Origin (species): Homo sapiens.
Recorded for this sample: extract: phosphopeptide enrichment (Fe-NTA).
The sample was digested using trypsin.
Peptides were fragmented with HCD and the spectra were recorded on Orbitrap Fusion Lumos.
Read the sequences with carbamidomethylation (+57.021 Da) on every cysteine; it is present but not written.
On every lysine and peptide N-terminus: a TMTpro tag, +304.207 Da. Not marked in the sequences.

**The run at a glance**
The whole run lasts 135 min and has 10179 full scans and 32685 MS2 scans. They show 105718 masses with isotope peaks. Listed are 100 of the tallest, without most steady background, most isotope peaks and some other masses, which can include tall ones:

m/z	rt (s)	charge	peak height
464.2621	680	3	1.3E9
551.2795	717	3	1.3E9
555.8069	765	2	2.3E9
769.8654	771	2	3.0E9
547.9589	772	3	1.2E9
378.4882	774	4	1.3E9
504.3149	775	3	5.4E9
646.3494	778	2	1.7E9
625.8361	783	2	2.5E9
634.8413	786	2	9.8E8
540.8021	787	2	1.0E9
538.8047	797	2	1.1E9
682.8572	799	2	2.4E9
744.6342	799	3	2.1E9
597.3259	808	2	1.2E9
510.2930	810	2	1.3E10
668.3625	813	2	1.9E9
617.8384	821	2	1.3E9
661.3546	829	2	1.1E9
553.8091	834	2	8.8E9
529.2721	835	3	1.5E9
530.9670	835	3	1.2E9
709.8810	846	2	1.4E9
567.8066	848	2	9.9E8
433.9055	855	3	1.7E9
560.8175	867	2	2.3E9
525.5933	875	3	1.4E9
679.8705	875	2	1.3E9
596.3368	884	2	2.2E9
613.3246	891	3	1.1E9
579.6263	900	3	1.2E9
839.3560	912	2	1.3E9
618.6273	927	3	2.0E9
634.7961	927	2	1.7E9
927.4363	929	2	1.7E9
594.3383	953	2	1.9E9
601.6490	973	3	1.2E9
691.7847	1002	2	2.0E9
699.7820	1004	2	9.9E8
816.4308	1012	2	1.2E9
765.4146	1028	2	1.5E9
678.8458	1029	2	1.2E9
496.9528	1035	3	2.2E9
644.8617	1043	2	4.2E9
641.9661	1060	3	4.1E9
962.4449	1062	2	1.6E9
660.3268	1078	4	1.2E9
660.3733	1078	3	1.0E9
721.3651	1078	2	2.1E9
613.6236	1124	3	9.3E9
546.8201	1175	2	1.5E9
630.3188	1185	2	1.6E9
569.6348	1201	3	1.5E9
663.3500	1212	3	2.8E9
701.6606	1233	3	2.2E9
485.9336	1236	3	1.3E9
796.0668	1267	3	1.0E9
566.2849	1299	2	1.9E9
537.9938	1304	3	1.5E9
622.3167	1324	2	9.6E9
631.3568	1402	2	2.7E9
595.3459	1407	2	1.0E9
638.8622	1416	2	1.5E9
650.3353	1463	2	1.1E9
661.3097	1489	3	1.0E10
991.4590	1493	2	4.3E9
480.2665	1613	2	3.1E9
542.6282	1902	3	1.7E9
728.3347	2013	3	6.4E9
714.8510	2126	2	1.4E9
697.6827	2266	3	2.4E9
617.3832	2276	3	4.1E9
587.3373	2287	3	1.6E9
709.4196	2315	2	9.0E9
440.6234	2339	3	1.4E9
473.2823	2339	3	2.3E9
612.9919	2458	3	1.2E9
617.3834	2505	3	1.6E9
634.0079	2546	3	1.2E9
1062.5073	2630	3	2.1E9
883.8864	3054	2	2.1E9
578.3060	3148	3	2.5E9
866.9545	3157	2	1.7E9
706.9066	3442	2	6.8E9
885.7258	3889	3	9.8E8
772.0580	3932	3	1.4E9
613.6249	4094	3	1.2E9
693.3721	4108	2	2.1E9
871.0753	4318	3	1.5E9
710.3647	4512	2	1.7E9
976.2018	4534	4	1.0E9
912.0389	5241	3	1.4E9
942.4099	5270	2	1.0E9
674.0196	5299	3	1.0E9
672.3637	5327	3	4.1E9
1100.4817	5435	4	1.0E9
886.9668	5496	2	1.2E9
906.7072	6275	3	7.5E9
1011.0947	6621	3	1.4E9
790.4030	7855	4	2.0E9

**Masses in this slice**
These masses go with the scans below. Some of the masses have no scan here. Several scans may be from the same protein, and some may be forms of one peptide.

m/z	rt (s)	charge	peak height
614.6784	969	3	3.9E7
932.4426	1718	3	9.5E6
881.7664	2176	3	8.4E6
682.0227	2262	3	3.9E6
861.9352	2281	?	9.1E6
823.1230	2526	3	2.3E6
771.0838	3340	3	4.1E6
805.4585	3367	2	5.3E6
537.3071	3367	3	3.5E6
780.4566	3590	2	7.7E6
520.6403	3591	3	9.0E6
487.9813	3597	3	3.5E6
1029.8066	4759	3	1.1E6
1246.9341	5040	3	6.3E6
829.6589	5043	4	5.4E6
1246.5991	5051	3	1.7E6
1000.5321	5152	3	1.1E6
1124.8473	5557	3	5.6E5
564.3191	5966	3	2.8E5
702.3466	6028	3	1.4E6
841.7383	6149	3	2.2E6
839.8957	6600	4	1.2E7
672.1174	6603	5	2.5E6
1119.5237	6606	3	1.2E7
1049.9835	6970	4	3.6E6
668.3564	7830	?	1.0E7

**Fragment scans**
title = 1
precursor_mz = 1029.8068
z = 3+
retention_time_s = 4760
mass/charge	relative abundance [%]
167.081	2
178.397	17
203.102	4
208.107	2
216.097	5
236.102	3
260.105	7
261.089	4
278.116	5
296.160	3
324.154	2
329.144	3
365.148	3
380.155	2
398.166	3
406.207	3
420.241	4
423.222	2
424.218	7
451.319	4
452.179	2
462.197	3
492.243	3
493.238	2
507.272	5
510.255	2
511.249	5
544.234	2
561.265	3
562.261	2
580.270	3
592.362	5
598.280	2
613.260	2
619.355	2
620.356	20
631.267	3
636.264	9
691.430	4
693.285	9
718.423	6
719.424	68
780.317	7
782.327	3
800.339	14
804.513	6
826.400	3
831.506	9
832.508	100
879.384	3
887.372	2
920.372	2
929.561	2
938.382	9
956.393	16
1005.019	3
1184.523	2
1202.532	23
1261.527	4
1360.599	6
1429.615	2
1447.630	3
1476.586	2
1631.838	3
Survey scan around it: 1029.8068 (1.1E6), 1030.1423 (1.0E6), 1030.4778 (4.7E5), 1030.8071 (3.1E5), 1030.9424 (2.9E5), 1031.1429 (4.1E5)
Candidate: DSLVLPPTQSSSDSS(+79.97)PPEVSGPSSSQM
Estimated confidence: moderate
Other candidates: DSLVLPPTQSSSDS(+79.97)SPPEVSGPSSSQM (very low); DSLVLPPT(+79.97)QSSSDSSPPEVSGPSSSQM (very low)
Assigned peaks under the best match: {"216.097": "internal-QS", "260.105": "y2-H2O", "261.089": "y2-NH3", "278.116": "y2", "296.160": "internal-PPT", "324.154": "internal-PPE", "329.144": "internal-SGPS", "365.148": "y3", "420.241": "b1", "423.222": "internal-PPEV", "424.218": "internal-PPTQ", "452.179": "y4", "507.272": "b2", "510.255": "internal-PPEVS", "511.249": "internal-PPTQS", "592.362": "a3", "598.280": "internal-PPTQSS", "620.356": "b3", "636.264": "y6", "691.430": "a4", "693.285": "y7", "719.424": "b4", "780.317": "y8", "804.513": "a5", "832.508": "b5", "879.384": "y9", "929.561": "b6", "1184.523": "y12-H2O", "1202.532": "y12", "1631.838": "b13"}

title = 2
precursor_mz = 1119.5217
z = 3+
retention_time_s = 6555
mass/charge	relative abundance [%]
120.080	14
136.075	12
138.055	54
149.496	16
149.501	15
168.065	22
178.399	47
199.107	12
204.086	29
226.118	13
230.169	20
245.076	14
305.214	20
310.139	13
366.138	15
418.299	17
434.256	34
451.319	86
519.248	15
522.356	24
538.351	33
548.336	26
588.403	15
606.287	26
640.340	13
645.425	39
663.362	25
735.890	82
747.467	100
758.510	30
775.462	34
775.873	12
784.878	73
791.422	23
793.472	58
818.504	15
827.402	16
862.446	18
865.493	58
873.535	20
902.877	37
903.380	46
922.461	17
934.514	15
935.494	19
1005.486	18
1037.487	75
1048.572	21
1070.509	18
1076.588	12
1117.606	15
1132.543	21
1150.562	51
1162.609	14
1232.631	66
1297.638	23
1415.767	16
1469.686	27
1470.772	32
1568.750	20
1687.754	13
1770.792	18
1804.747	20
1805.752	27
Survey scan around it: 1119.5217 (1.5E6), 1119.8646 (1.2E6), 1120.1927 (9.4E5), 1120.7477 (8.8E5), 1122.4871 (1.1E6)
Candidate: SGVDQMDLFGDMSTPPDLNS(+79.97)PTESK
Estimated confidence: very high
Other candidates: none found
Assigned peaks: {"120.080": "immonium F", "199.107": "internal-TP", "305.214": "whole tag", "310.139": "internal-PPD", "451.319": "y1", "538.351": "y2", "548.336": "b3", "663.362": "b4", "735.890": "y11-H3PO4++", "775.873": "y11-H2O++", "784.878": "y11++", "791.422": "b5", "865.493": "y5", "922.461": "b6", "934.514": "y6-H3PO4", "1037.487": "b7", "1150.562": "b8", "1297.638": "b9", "1469.686": "b11", "1470.772": "y11-H3PO4", "1568.750": "y11", "1687.754": "b13", "1770.792": "b14-H2O"}

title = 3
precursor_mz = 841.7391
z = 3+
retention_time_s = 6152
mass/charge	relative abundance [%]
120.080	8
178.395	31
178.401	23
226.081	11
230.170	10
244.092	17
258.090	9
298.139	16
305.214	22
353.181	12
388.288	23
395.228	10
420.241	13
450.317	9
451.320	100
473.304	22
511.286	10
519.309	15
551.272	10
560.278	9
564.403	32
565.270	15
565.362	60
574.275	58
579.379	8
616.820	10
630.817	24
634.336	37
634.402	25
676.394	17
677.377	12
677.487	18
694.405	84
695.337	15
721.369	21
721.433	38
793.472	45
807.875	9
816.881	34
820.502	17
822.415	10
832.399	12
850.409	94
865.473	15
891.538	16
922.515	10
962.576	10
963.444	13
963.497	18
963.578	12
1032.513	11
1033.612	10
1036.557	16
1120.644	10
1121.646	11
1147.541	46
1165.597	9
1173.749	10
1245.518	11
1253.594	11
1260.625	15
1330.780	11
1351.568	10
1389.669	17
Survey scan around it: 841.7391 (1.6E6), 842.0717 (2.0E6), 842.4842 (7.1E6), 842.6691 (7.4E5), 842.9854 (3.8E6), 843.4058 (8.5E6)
Candidate: DVDSEIS(+79.97)DLENEVENK
Estimated confidence: very high
Other candidates: none found
Assigned peaks: {"226.081": "internal-EN-H2O", "244.092": "internal-EN", "305.214": "whole tag", "420.241": "b1", "451.320": "y1", "519.309": "b2", "565.362": "y2", "634.336": "b3", "676.394": "y3-H2O", "677.377": "y3-NH3", "694.405": "y3", "721.369": "b4", "793.472": "y4", "822.415": "a5", "832.399": "b5-H2O", "850.409": "b5", "922.515": "y5", "963.497": "b6", "1032.513": "b7-H3PO4", "1036.557": "y6", "1147.541": "b8-H3PO4", "1165.597": "y7", "1245.518": "b8", "1260.625": "b9-H3PO4", "1389.669": "b10-H3PO4"}

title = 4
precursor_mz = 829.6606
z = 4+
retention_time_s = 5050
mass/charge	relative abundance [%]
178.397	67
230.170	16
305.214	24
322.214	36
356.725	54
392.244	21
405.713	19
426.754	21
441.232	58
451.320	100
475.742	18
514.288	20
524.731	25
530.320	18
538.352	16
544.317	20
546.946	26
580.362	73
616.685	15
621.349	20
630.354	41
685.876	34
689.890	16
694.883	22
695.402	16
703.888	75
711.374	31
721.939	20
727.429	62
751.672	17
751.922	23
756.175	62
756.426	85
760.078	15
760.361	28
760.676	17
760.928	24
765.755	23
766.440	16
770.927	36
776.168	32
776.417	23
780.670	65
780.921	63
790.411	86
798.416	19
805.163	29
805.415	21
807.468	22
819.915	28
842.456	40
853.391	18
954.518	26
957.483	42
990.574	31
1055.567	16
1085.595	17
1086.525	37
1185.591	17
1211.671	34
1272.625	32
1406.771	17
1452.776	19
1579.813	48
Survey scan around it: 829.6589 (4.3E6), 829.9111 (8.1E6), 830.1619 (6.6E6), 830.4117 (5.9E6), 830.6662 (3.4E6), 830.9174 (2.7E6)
Candidate: RLS(+79.97)S(+79.97)AS(+79.97)TGKPPLSVEDDFEK
Estimated confidence: high
Other candidates: none found
Assigned peaks: {"305.214": "whole tag", "322.214": "b3-H3PO4++", "405.713": "b4-H3PO4++", "441.232": "b5-H3PO4++", "451.320": "y1", "524.731": "b6-H3PO4++", "580.362": "y2", "727.429": "y3", "790.411": "y11++", "805.163": "prec-H3PO4++++", "805.415": "prec-H3PO4++++ iso1", "819.915": "b9-H3PO4++", "842.456": "y4", "957.483": "y5", "1085.595": "y14++", "1086.525": "y6", "1185.591": "y7", "1272.625": "y8", "1579.813": "y11"}

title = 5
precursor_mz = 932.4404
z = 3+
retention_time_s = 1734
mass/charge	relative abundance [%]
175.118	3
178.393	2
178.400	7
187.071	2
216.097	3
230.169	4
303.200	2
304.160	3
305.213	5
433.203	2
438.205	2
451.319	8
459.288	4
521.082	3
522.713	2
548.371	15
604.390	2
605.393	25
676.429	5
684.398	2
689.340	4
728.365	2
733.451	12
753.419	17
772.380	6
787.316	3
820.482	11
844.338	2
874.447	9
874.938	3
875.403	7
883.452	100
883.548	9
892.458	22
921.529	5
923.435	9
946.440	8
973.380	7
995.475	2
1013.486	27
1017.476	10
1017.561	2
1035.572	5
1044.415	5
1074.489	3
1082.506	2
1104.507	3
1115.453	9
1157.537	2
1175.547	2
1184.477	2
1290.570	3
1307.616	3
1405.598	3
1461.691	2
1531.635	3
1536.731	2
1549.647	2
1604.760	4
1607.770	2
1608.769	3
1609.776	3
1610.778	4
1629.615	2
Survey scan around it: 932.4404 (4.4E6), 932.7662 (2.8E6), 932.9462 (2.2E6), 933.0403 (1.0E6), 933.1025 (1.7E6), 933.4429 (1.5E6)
Candidate: S(+79.97)EGEGEAASADDGSLNTSGAGPK
Estimated confidence: high
Other candidates: none found
Assigned peaks: {"216.097": "internal-SGA", "303.200": "y3++", "305.213": "whole tag", "451.319": "y1", "548.371": "y2", "605.393": "y3", "676.429": "y4", "689.340": "b4-H3PO4", "733.451": "y5", "787.316": "b4", "820.482": "y6", "844.338": "b5", "875.403": "b6-H3PO4", "921.529": "y7", "946.440": "b7-H3PO4", "973.380": "b6", "1017.476": "b8-H3PO4", "1017.561": "y8-H2O", "1035.572": "y8", "1044.415": "b7", "1104.507": "b9-H3PO4", "1115.453": "b8", "1175.547": "b10-H3PO4", "1184.477": "b9-H2O", "1290.570": "b11-H3PO4", "1405.598": "b12-H3PO4", "1549.647": "b14-H3PO4", "1629.615": "b14-H2O"}

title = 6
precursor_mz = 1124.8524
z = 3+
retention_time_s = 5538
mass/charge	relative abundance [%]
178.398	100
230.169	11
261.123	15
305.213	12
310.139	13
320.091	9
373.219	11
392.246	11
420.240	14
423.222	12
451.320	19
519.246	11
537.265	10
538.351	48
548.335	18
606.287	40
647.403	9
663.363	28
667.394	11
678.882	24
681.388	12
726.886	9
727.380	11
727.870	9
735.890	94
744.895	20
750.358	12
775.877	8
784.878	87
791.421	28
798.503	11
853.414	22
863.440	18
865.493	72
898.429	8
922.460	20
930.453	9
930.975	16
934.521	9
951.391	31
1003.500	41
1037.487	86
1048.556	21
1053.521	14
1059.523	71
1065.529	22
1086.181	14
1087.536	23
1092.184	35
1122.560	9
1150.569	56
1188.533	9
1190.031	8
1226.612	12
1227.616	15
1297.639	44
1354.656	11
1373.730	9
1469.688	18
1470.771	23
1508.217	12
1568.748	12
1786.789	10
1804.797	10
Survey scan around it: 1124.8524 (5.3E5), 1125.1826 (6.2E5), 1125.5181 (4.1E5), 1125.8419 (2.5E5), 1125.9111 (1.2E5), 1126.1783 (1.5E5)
Compared with scan 2, this peptide measures about 15.99 Da heavier. Shared peaks include that scan's b8, b9, b11, y1, y2, y5, y11 and y11++.
Candidate: SGVDQMDLFGDM(+15.99)STPPDLNS(+79.97)PTESK
Estimated confidence: very high
Other candidates: none found
Assigned peaks: {"305.213": "whole tag", "310.139": "internal-PPD", "320.091": "internal-GDM(+15.99)", "392.246": "b1", "423.222": "internal-PPDL", "451.320": "y1", "537.265": "internal-PPDLN", "538.351": "y2", "548.335": "b3", "663.363": "b4", "667.394": "y3", "735.890": "y11-H3PO4++", "775.877": "y11-H2O++", "784.878": "y11++", "791.421": "b5", "865.493": "y5", "922.460": "b6", "934.521": "y6-H3PO4", "1037.487": "b7", "1048.556": "y7-H3PO4", "1092.184": "prec-H3PO4+++", "1150.569": "b8", "1297.639": "b9", "1354.656": "b10", "1373.730": "y10-H3PO4", "1469.688": "b11", "1470.771": "y11-H3PO4", "1568.748": "y11", "1786.789": "b14-H2O", "1804.797": "b14"}

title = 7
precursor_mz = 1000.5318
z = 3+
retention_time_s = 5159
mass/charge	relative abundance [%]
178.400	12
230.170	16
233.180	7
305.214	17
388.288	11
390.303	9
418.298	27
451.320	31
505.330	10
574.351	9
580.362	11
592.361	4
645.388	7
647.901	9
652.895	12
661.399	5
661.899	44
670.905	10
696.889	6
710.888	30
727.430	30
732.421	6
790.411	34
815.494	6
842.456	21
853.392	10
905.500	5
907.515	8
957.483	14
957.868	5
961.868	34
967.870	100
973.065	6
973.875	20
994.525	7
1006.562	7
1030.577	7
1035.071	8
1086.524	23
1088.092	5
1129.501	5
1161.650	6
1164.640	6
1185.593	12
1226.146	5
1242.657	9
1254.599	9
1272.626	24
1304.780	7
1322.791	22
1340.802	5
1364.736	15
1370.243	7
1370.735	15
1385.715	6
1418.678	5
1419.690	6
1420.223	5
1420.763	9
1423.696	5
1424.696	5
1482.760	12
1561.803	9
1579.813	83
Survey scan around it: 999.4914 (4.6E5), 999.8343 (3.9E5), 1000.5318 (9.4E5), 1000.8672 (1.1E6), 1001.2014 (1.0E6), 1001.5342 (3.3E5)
Relative to scan 4, the neutral mass is about 316.04 Da lighter. Shared peaks include scan 4's y3, y4, y5, y6, y7, y8, y11 and y11++.
Candidate: LSSAS(+79.97)TGKPPLSVEDDFEK
Estimated confidence: moderate
Other candidates: LSS(+79.97)ASTGKPPLSVEDDFEK (very low); LSSAST(+79.97)GKPPLSVEDDFEK (very low)
Assigned peaks under the best match: {"305.214": "whole tag", "390.303": "a1", "418.298": "b1", "451.320": "y1", "505.330": "b2", "574.351": "b3-H2O", "580.362": "y2", "592.361": "b3", "645.388": "b4-H2O", "661.899": "b8-H3PO4++", "710.888": "b8++", "727.430": "y3", "732.421": "b5-H3PO4", "790.411": "y11++", "815.494": "b11-H3PO4++", "842.456": "y4", "957.483": "y5", "967.870": "prec-H3PO4+++", "973.065": "b14-H3PO4++", "994.525": "prec-H2O+++", "1006.562": "y12++", "1030.577": "b15-H3PO4++", "1035.071": "y13++", "1086.524": "y6", "1088.092": "b16-H3PO4++", "1185.593": "y7", "1226.146": "b18-H3PO4++", "1242.657": "y18-H3PO4++", "1272.626": "y8", "1322.791": "b8-H3PO4", "1385.715": "y9", "1420.763": "b8", "1482.760": "y10", "1561.803": "y11-H2O", "1579.813": "y11"}

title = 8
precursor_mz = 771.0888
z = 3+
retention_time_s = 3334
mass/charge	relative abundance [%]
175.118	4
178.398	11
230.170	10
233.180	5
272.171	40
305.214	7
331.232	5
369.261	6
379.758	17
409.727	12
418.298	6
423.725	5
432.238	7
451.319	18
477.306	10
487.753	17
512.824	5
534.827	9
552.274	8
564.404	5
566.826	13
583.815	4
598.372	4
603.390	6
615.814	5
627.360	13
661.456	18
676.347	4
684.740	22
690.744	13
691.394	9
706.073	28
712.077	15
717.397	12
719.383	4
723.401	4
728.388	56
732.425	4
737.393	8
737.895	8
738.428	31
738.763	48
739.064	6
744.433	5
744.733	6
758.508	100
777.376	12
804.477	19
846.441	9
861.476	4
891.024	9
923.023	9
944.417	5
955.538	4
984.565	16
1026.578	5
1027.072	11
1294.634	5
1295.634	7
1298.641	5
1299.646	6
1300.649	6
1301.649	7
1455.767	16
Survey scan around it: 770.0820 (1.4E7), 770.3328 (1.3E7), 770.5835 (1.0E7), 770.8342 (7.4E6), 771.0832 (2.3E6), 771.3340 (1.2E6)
Candidate: KFS(+79.97)AGGDSDPPLK
Estimated confidence: very high
Other candidates: none found
Assigned peaks: {"305.214": "whole tag", "331.232": "y3++", "369.261": "b1++", "379.758": "y4++", "451.319": "y1", "477.306": "b3-H3PO4++", "512.824": "b4-H3PO4++", "564.404": "y2", "627.360": "b7-H3PO4++", "661.456": "y3", "676.347": "b7++", "728.388": "b9-H3PO4++", "738.428": "prec-H3PO4+++", "738.763": "prec-H3PO4+++ iso1", "758.508": "y4", "777.376": "b9++", "1455.767": "b9-H3PO4"}

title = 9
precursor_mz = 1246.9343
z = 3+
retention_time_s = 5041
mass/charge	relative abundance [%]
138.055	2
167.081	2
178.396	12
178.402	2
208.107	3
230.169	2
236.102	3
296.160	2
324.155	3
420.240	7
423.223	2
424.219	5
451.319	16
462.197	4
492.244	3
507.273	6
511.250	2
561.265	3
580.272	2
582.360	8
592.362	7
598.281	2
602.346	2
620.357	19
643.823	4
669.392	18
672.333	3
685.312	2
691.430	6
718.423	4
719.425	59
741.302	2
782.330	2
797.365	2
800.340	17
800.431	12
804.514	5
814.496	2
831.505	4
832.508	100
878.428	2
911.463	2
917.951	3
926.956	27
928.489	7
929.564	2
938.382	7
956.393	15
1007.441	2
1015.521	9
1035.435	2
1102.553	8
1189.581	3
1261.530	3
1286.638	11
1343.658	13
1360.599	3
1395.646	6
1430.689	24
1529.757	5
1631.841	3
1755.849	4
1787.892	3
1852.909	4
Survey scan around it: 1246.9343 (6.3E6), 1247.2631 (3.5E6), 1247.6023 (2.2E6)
Candidate: DSLVLPPTQSSSDSS(+79.97)PPEVSGPSSSQMSMK isolated at M+1
Estimated confidence: moderate
Other candidates: DSLVLPPTQSSSDS(+79.97)SPPEVSGPSSSQMSMK isolated at M+1 (very low)
Assigned peaks under the best match: {"296.160": "internal-PPT", "324.155": "internal-PPE", "420.240": "b1", "423.223": "internal-PPEV", "424.219": "internal-PPTQ", "451.319": "y1", "507.273": "b2", "511.250": "internal-PPTQS", "582.360": "y2", "592.362": "a3", "598.281": "internal-PPTQSS", "602.346": "b3-H2O", "620.357": "b3", "643.823": "y9++", "669.392": "y3", "672.333": "y10++", "691.430": "a4", "719.425": "b4", "800.431": "y4", "804.514": "a5", "814.496": "b5-H2O", "832.508": "b5", "878.428": "y14++", "911.463": "y5-NH3", "917.951": "y15-H2O++", "926.956": "y15++", "928.489": "y5", "929.564": "b6", "1015.521": "y6", "1102.553": "y7", "1189.581": "y8", "1286.638": "y9", "1343.658": "y10", "1430.689": "y11", "1529.757": "y12", "1631.841": "b13", "1755.849": "y14", "1787.892": "b15-H3PO4", "1852.909": "y15"}

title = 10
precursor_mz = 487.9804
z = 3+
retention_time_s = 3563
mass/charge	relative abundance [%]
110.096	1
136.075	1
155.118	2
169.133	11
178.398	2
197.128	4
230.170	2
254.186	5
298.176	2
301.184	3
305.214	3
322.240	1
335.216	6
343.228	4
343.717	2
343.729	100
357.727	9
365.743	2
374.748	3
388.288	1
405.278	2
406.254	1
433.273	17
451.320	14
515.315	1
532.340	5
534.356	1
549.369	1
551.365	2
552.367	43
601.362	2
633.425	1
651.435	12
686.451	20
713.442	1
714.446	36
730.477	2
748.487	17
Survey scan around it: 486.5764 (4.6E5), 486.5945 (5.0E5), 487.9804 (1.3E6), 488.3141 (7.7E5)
Candidate: QVS(-18.01)LPVTK
Estimated confidence: high
Other candidates: none found
Assigned peaks: {"169.133": "internal-PV-CO", "197.128": "internal-PV", "298.176": "internal-PVT", "305.214": "whole tag", "365.743": "y4-H2O++", "374.748": "y4++", "405.278": "a1", "433.273": "b1", "451.320": "y1", "515.315": "b2-NH3", "532.340": "b2", "534.356": "y2-H2O", "552.367": "y2", "601.362": "b3", "633.425": "y3-H2O", "651.435": "y3", "686.451": "a4", "714.446": "b4", "730.477": "y4-H2O", "748.487": "y4"}

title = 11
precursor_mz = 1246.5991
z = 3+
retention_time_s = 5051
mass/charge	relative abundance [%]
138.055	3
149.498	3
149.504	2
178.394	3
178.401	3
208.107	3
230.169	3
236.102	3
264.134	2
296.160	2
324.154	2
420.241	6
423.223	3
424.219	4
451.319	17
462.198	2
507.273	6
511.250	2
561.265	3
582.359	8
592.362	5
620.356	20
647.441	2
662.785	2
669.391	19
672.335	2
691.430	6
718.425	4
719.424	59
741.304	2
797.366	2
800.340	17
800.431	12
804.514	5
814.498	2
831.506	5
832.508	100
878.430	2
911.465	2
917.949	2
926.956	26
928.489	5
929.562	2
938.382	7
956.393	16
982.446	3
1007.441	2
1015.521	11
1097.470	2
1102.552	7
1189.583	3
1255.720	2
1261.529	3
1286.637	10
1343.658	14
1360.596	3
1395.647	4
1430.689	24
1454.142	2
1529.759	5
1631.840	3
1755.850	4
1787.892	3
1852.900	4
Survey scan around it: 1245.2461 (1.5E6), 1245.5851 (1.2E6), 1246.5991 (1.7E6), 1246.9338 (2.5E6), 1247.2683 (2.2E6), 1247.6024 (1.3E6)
Candidate: DSLVLPPTQSSSDSS(+79.97)PPEVSGPSSSQMSMK
Estimated confidence: moderate
Other candidates: DSLVLPPTQSSSDS(+79.97)SPPEVSGPSSSQMSMK (very low)
Assigned peaks under the best match: {"296.160": "internal-PPT", "324.154": "internal-PPE", "420.241": "b1", "423.223": "internal-PPEV", "424.219": "internal-PPTQ", "451.319": "y1", "507.273": "b2", "511.250": "internal-PPTQS", "582.359": "y2", "592.362": "a3", "620.356": "b3", "669.391": "y3", "672.335": "y10++", "691.430": "a4", "719.424": "b4", "800.431": "y4", "804.514": "a5", "814.498": "b5-H2O", "832.508": "b5", "878.430": "y14++", "911.465": "y5-NH3", "917.949": "y15-H2O++", "926.956": "y15++", "928.489": "y5", "929.562": "b6", "1015.521": "y6", "1102.552": "y7", "1189.583": "y8", "1255.720": "b9", "1286.637": "y9", "1343.658": "y10", "1430.689": "y11", "1529.759": "y12", "1631.840": "b13", "1755.850": "y14", "1787.892": "b15-H3PO4", "1852.900": "y15"}

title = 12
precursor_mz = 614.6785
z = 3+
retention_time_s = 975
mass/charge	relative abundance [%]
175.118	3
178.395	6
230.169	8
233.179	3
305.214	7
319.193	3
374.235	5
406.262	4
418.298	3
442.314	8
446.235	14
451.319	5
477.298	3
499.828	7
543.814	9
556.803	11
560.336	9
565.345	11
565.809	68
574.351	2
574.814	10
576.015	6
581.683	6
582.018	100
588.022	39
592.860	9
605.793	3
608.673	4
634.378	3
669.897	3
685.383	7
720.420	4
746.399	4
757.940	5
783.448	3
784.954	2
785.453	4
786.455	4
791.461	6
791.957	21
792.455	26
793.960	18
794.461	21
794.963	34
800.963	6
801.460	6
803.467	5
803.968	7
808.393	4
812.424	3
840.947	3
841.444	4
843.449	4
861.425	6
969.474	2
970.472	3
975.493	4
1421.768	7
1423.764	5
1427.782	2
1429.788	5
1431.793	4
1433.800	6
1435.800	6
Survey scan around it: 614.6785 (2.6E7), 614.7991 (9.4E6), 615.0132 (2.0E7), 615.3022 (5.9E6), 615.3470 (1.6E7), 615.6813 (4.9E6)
Candidate: TAT(+79.97)ADDKK
Estimated confidence: very high
Other candidates: none found
Assigned peaks: {"305.214": "whole tag", "406.262": "b1", "442.314": "y2++", "451.319": "y1", "477.298": "b2", "499.828": "y3++", "560.336": "b3-H3PO4", "582.018": "prec-H3PO4+++", "592.860": "y5++", "608.673": "prec-H2O+++", "634.378": "y6-H3PO4++", "669.897": "y7-H3PO4++", "746.399": "b5-H3PO4", "861.425": "b6-H3PO4"}

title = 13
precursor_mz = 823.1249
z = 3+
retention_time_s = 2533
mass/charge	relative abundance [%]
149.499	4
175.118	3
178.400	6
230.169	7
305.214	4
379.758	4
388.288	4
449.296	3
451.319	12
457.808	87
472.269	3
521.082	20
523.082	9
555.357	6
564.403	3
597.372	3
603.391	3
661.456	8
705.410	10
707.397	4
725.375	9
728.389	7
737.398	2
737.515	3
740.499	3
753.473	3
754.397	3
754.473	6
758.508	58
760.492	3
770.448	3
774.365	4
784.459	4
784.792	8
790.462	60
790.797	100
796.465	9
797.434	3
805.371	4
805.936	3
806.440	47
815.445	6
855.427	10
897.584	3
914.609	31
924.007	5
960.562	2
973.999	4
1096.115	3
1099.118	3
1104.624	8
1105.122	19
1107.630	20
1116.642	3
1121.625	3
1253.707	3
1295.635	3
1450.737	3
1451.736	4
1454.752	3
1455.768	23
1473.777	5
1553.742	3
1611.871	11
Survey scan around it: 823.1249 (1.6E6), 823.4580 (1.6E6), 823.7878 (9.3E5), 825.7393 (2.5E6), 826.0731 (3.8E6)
Compared with scan 8, the neutral mass is about 156.11 Da heavier. Recurring here: scan 8's y1, y2, y3, y4 and y4++. Shifted by that mass, divided by the ion's charge: scan 8's b7++ to 754.397 (b8++ here), b9++ to 855.427 (b10++ here).
Candidate: RKFS(+79.97)AGGDSDPPLK
Estimated confidence: high
Other candidates: none found
Assigned peaks: {"305.214": "whole tag", "379.758": "y4++", "451.319": "y1", "472.269": "y6-NH3++", "555.357": "b4-H3PO4++", "564.403": "y2", "661.456": "y3", "705.410": "b8-H3PO4++", "740.499": "y4-H2O", "754.397": "b8++", "758.508": "y4", "790.462": "prec-H3PO4+++", "790.797": "prec-H3PO4+++ iso1", "806.440": "b10-H3PO4++", "855.427": "b10++", "960.562": "y6", "1611.871": "b10-H3PO4"}

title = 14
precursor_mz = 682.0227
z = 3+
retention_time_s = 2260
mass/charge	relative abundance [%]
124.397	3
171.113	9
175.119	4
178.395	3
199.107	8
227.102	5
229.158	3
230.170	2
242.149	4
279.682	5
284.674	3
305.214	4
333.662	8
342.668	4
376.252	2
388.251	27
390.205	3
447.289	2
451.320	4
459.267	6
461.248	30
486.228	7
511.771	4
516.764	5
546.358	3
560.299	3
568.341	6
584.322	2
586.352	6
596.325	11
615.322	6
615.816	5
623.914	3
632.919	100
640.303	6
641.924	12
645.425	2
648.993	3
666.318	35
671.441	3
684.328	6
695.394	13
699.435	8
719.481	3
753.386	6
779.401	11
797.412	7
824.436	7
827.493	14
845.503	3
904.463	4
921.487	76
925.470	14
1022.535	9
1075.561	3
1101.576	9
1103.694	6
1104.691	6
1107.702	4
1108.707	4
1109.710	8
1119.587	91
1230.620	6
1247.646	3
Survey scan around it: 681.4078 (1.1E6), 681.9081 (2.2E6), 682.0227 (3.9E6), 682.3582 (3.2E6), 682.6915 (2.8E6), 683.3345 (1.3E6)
Candidate: T(+79.97)PTLQPTPEVHNGLR
Estimated confidence: very high
Other candidates: none found
Assigned peaks: {"171.113": "internal-GL", "175.119": "y1", "199.107": "internal-PT", "227.102": "internal-PE", "242.149": "internal-LQ", "305.214": "whole tag", "459.267": "y4", "461.248": "y8++", "486.228": "b1", "511.771": "y9++", "560.299": "y10++", "586.352": "b3-H3PO4", "596.325": "y5", "615.322": "y11-H2O++", "615.816": "y11-NH3++", "666.318": "b3-H2O", "684.328": "b3", "695.394": "y6", "699.435": "b4-H3PO4", "779.401": "b4-H2O", "797.412": "b4", "824.436": "y7", "827.493": "b5-H3PO4", "904.463": "y8-NH3", "921.487": "y8", "925.470": "b5", "1022.535": "prec++", "1101.576": "y10-H2O", "1119.587": "y10", "1230.620": "y11-NH3", "1247.646": "y11"}

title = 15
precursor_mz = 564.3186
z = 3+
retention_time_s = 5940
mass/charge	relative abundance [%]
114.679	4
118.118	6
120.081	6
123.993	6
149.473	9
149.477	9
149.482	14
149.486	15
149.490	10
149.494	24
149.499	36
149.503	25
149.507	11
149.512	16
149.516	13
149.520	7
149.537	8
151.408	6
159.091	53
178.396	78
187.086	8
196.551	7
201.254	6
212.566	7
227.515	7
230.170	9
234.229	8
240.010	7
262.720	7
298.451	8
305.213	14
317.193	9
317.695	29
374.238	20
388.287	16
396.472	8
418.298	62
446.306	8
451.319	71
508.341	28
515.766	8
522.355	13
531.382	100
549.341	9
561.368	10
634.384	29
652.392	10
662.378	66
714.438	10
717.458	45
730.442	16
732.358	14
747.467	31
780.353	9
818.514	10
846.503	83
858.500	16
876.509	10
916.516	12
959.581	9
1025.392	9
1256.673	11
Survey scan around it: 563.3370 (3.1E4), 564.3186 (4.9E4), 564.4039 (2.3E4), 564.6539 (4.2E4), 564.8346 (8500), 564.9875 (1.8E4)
Candidate: LIWEIS(+79.97)GGK
Estimated confidence: high
Other candidates: none found
Assigned peaks: {"159.091": "immonium W", "305.213": "whole tag", "317.695": "y4-H3PO4++", "374.238": "y5-H3PO4++", "418.298": "b1", "451.319": "y1", "508.341": "y2", "531.382": "b2", "634.384": "y4-H3PO4", "717.458": "b3", "732.358": "y4", "747.467": "y5-H3PO4", "846.503": "b4", "876.509": "y6-H3PO4", "959.581": "b5"}

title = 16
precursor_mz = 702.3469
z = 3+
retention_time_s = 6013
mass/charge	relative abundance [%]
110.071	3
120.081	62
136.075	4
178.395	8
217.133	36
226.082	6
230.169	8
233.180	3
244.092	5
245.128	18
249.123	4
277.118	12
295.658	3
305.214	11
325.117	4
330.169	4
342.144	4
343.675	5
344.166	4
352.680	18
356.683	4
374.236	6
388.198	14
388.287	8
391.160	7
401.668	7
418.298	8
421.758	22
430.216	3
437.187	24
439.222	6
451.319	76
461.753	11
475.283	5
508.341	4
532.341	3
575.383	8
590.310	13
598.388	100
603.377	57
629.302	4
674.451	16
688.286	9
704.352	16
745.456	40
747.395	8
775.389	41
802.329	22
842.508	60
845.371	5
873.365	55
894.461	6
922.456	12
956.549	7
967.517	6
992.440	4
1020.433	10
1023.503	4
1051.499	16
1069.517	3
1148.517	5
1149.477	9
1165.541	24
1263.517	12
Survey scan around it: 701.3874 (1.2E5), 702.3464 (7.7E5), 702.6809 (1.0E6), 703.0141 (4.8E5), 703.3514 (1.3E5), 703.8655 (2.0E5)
Candidate: S(+79.97)TDNAFENPFFK
Estimated confidence: high
Other candidates: none found
Assigned peaks: {"120.081": "immonium F", "217.133": "internal-PF-CO", "226.082": "internal-EN-H2O", "244.092": "internal-EN", "245.128": "internal-PF", "249.123": "internal-FE-CO", "277.118": "internal-FE", "305.214": "whole tag", "391.160": "internal-FEN", "421.758": "y4++", "451.319": "y1", "475.283": "b2-H3PO4", "590.310": "b3-H3PO4", "598.388": "y2", "688.286": "b3", "704.352": "b4-H3PO4", "745.456": "y3", "775.389": "b5-H3PO4", "802.329": "b4", "842.508": "y4", "845.371": "a5", "873.365": "b5", "922.456": "b6-H3PO4", "956.549": "y5", "992.440": "a6", "1020.433": "b6", "1051.499": "b7-H3PO4", "1149.477": "b7", "1165.541": "b8-H3PO4", "1263.517": "b8"}

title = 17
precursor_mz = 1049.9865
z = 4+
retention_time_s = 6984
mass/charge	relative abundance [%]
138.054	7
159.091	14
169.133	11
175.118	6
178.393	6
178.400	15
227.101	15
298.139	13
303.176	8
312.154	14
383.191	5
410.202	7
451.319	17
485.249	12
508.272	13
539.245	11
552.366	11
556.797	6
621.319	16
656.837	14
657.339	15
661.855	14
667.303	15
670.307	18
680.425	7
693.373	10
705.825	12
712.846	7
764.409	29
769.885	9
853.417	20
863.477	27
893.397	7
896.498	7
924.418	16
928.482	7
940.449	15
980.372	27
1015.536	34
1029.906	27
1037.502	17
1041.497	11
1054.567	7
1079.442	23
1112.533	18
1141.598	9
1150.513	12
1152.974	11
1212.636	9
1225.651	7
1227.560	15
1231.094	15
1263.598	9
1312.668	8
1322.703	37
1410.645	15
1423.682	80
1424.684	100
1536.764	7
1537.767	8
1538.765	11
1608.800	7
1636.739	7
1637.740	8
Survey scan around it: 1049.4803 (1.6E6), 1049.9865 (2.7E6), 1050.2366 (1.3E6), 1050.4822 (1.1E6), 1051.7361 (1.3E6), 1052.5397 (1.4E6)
Candidate: SRNS(+79.97)PVEDDDDDDDVVFIESIQPPSISAPAIADQR
Estimated confidence: moderate
Other candidates: S(+79.97)RNSPVEDDDDDDDVVFIESIQPPSISAPAIADQR (very low)
Assigned peaks under the best match: {"175.118": "y1", "303.176": "y2", "661.855": "y13++", "928.482": "y9", "980.372": "b14++", "1029.906": "b15++", "1079.442": "b16++", "1152.974": "b17++", "1225.651": "y12", "1322.703": "y13"}

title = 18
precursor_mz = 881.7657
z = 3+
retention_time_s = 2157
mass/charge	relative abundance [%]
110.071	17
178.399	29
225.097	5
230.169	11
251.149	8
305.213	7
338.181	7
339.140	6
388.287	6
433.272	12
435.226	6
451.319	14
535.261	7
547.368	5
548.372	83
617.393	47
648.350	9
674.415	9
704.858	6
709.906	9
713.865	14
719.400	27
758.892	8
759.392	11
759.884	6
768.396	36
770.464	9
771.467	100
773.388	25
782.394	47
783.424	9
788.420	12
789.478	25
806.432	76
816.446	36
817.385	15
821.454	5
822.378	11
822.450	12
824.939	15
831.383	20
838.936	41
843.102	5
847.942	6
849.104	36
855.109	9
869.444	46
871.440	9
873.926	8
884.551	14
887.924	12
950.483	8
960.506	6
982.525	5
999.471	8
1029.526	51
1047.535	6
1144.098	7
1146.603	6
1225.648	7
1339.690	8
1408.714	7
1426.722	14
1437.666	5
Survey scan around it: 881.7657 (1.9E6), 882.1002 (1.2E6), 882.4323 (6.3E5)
Candidate: QNTASPGS(+79.97)PVNSHLPGS(+79.97)PK
Estimated confidence: very high
Other candidates: none found
Assigned peaks: {"110.071": "immonium H", "225.097": "internal-SH", "251.149": "internal-HL", "305.213": "whole tag", "338.181": "internal-SHL", "339.140": "internal-NSH", "433.272": "b1", "435.226": "y5++", "451.319": "y1", "535.261": "internal-PVNSH", "548.372": "y2", "617.393": "y3-H3PO4", "648.350": "internal-PVNSHL", "674.415": "y4-H3PO4", "709.906": "y11-H3PO4++", "719.400": "b4", "758.892": "y11++", "759.392": "y11++ iso1", "771.467": "y5-H3PO4", "782.394": "b13-H3PO4++", "788.420": "b5-H2O", "806.432": "b5", "822.378": "b13-H2O++", "831.383": "b13++", "838.936": "b14-H3PO4++", "849.104": "prec-H3PO4+++", "869.444": "y5", "884.551": "y6-H3PO4", "887.924": "b14++", "960.506": "b7", "982.525": "y6", "999.471": "b17-H3PO4++", "1029.526": "b8-H3PO4", "1225.648": "b10-H3PO4", "1339.690": "b11-H3PO4", "1426.722": "b12-H3PO4", "1437.666": "b11"}

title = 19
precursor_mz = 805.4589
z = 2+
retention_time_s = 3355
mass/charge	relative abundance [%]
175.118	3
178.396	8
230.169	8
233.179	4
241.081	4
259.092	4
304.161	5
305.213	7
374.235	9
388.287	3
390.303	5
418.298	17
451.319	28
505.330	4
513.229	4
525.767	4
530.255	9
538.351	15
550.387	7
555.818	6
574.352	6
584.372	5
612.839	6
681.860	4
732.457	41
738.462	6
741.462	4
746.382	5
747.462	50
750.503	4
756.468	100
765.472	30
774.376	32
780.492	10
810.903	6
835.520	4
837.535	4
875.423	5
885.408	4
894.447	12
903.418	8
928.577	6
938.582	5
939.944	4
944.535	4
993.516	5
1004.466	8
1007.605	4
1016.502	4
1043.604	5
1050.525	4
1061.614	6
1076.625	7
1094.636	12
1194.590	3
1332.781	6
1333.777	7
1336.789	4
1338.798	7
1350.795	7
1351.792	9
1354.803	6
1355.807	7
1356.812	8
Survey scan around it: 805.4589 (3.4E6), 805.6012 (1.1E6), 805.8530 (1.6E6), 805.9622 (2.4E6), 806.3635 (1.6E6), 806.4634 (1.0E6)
Candidate: ISS(+79.97)TSSLVK
Estimated confidence: very high
Other candidates: none found
Assigned peaks: {"305.213": "whole tag", "390.303": "a1", "418.298": "b1", "451.319": "y1", "505.330": "b2", "550.387": "y2", "574.352": "b3-H3PO4", "750.503": "y4", "756.468": "prec-H3PO4++", "837.535": "y5", "938.582": "y6", "1007.605": "y7-H3PO4", "1061.614": "b8-H3PO4", "1094.636": "y8-H3PO4"}

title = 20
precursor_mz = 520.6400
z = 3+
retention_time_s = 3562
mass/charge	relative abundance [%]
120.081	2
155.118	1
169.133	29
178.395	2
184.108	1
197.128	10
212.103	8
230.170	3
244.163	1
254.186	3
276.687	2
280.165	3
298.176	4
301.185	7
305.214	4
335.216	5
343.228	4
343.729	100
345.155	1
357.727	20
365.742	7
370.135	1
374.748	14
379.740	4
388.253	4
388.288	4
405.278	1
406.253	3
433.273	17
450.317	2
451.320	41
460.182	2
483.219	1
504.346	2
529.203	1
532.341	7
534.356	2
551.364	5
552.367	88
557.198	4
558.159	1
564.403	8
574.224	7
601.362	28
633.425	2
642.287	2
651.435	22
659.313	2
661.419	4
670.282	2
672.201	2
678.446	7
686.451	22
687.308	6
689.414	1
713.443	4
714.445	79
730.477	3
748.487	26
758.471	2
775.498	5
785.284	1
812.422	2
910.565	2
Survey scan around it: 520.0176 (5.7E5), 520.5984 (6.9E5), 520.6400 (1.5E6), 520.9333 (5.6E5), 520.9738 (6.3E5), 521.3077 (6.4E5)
Compared with scan 10, the neutral mass is about 97.98 Da heavier. The peaks in common include that scan's b1, b2, y1, y2, y3, y4 and y4++. Moved by the same mass: that scan's b4 to 812.422.
Candidate: QVS(+79.97)LPVTK
Estimated confidence: very high
Other candidates: none found
Assigned peaks: {"169.133": "internal-PV-CO", "197.128": "internal-PV", "276.687": "y2++", "280.165": "internal-PVT-H2O", "298.176": "internal-PVT", "305.214": "whole tag", "365.742": "y4-H2O++", "374.748": "y4++", "405.278": "a1", "433.273": "b1", "451.320": "y1", "504.346": "a2", "532.341": "b2", "534.356": "y2-H2O", "552.367": "y2", "601.362": "b3-H3PO4", "633.425": "y3-H2O", "651.435": "y3", "714.445": "b4-H3PO4", "730.477": "y4-H2O", "748.487": "y4", "812.422": "b4", "910.565": "b6-H3PO4"}

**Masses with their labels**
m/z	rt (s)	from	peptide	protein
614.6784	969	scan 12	TAT(+79.97)ADDKK	BTF3 (or a close relative)
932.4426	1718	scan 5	S(+79.97)EGEGEAASADDGSLNTSGAGPK	BABAM1
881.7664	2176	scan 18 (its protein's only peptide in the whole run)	QNTASPGS(+79.97)PVNSHLPGS(+79.97)PK	PSD4 (rests on one peptide)
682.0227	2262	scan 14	T(+79.97)PTLQPTPEVHNGLR	ZC3H11A (or a close relative)
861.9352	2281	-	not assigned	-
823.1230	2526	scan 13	RKFS(+79.97)AGGDSDPPLK	ZC3H11A
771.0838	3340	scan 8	KFS(+79.97)AGGDSDPPLK	ZC3H11A
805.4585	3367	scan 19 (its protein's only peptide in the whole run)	ISS(+79.97)TSSLVK	BDP1 (rests on one peptide)
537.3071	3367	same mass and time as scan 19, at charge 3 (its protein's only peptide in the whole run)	ISS(+79.97)TSSLVK	BDP1 (rests on one peptide)
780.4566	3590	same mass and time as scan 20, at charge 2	QVS(+79.97)LPVTK	DAB2
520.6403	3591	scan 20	QVS(+79.97)LPVTK	DAB2
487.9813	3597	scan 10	QVS(-18.01)LPVTK	DAB2
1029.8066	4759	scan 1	DSLVLPPTQSSSDSS(+79.97)PPEVSGPSSSQM (site uncertain)	ZC3H11A (or a close relative)
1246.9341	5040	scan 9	DSLVLPPTQSSSDSS(+79.97)PPEVSGPSSSQMSMK isolated at M+1 (site uncertain)	ZC3H11A (or a close relative)
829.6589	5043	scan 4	RLS(+79.97)S(+79.97)AS(+79.97)TGKPPLSVEDDFEK	ZC3H11A (or a close relative)
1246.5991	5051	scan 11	DSLVLPPTQSSSDSS(+79.97)PPEVSGPSSSQMSMK (site uncertain)	ZC3H11A (or a close relative)
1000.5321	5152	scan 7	LSSAS(+79.97)TGKPPLSVEDDFEK (site uncertain)	ZC3H11A (or a close relative)
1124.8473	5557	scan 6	SGVDQMDLFGDM(+15.99)STPPDLNS(+79.97)PTESK	DAB2
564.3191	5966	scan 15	LIWEIS(+79.97)GGK	ZC3H11A
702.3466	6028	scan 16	S(+79.97)TDNAFENPFFK	DAB2
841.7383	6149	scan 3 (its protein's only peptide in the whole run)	DVDSEIS(+79.97)DLENEVENK	SMC6 (rests on one peptide)
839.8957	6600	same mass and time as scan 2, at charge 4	SGVDQMDLFGDMSTPPDLNS(+79.97)PTESK	DAB2
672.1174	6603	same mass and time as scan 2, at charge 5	SGVDQMDLFGDMSTPPDLNS(+79.97)PTESK	DAB2
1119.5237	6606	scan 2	SGVDQMDLFGDMSTPPDLNS(+79.97)PTESK	DAB2
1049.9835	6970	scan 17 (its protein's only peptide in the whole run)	SRNS(+79.97)PVEDDDDDDDVVFIESIQPPSISAPAIADQR (uncertain)	ZMYM5, if the peptide is right (rests on one peptide)
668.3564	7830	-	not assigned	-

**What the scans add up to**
- Scans 1, 4, 7, 8, 9, 11, 13, 14 and 15: 8 peptides of Zinc finger CCCH domain-containing protein 11A (ZC3H11A, O75152). These scans cover residues 179-193, 287-300, 724-753 and 756-784 of its 810 residues. 5 of the peptides could also come from a close relative.
- Scans 2, 6, 10, 16 and 20: 3 peptides of Disabled homolog 2 (DAB2, P98082). These scans cover residues 208-232 and 721-740 of its 770 residues.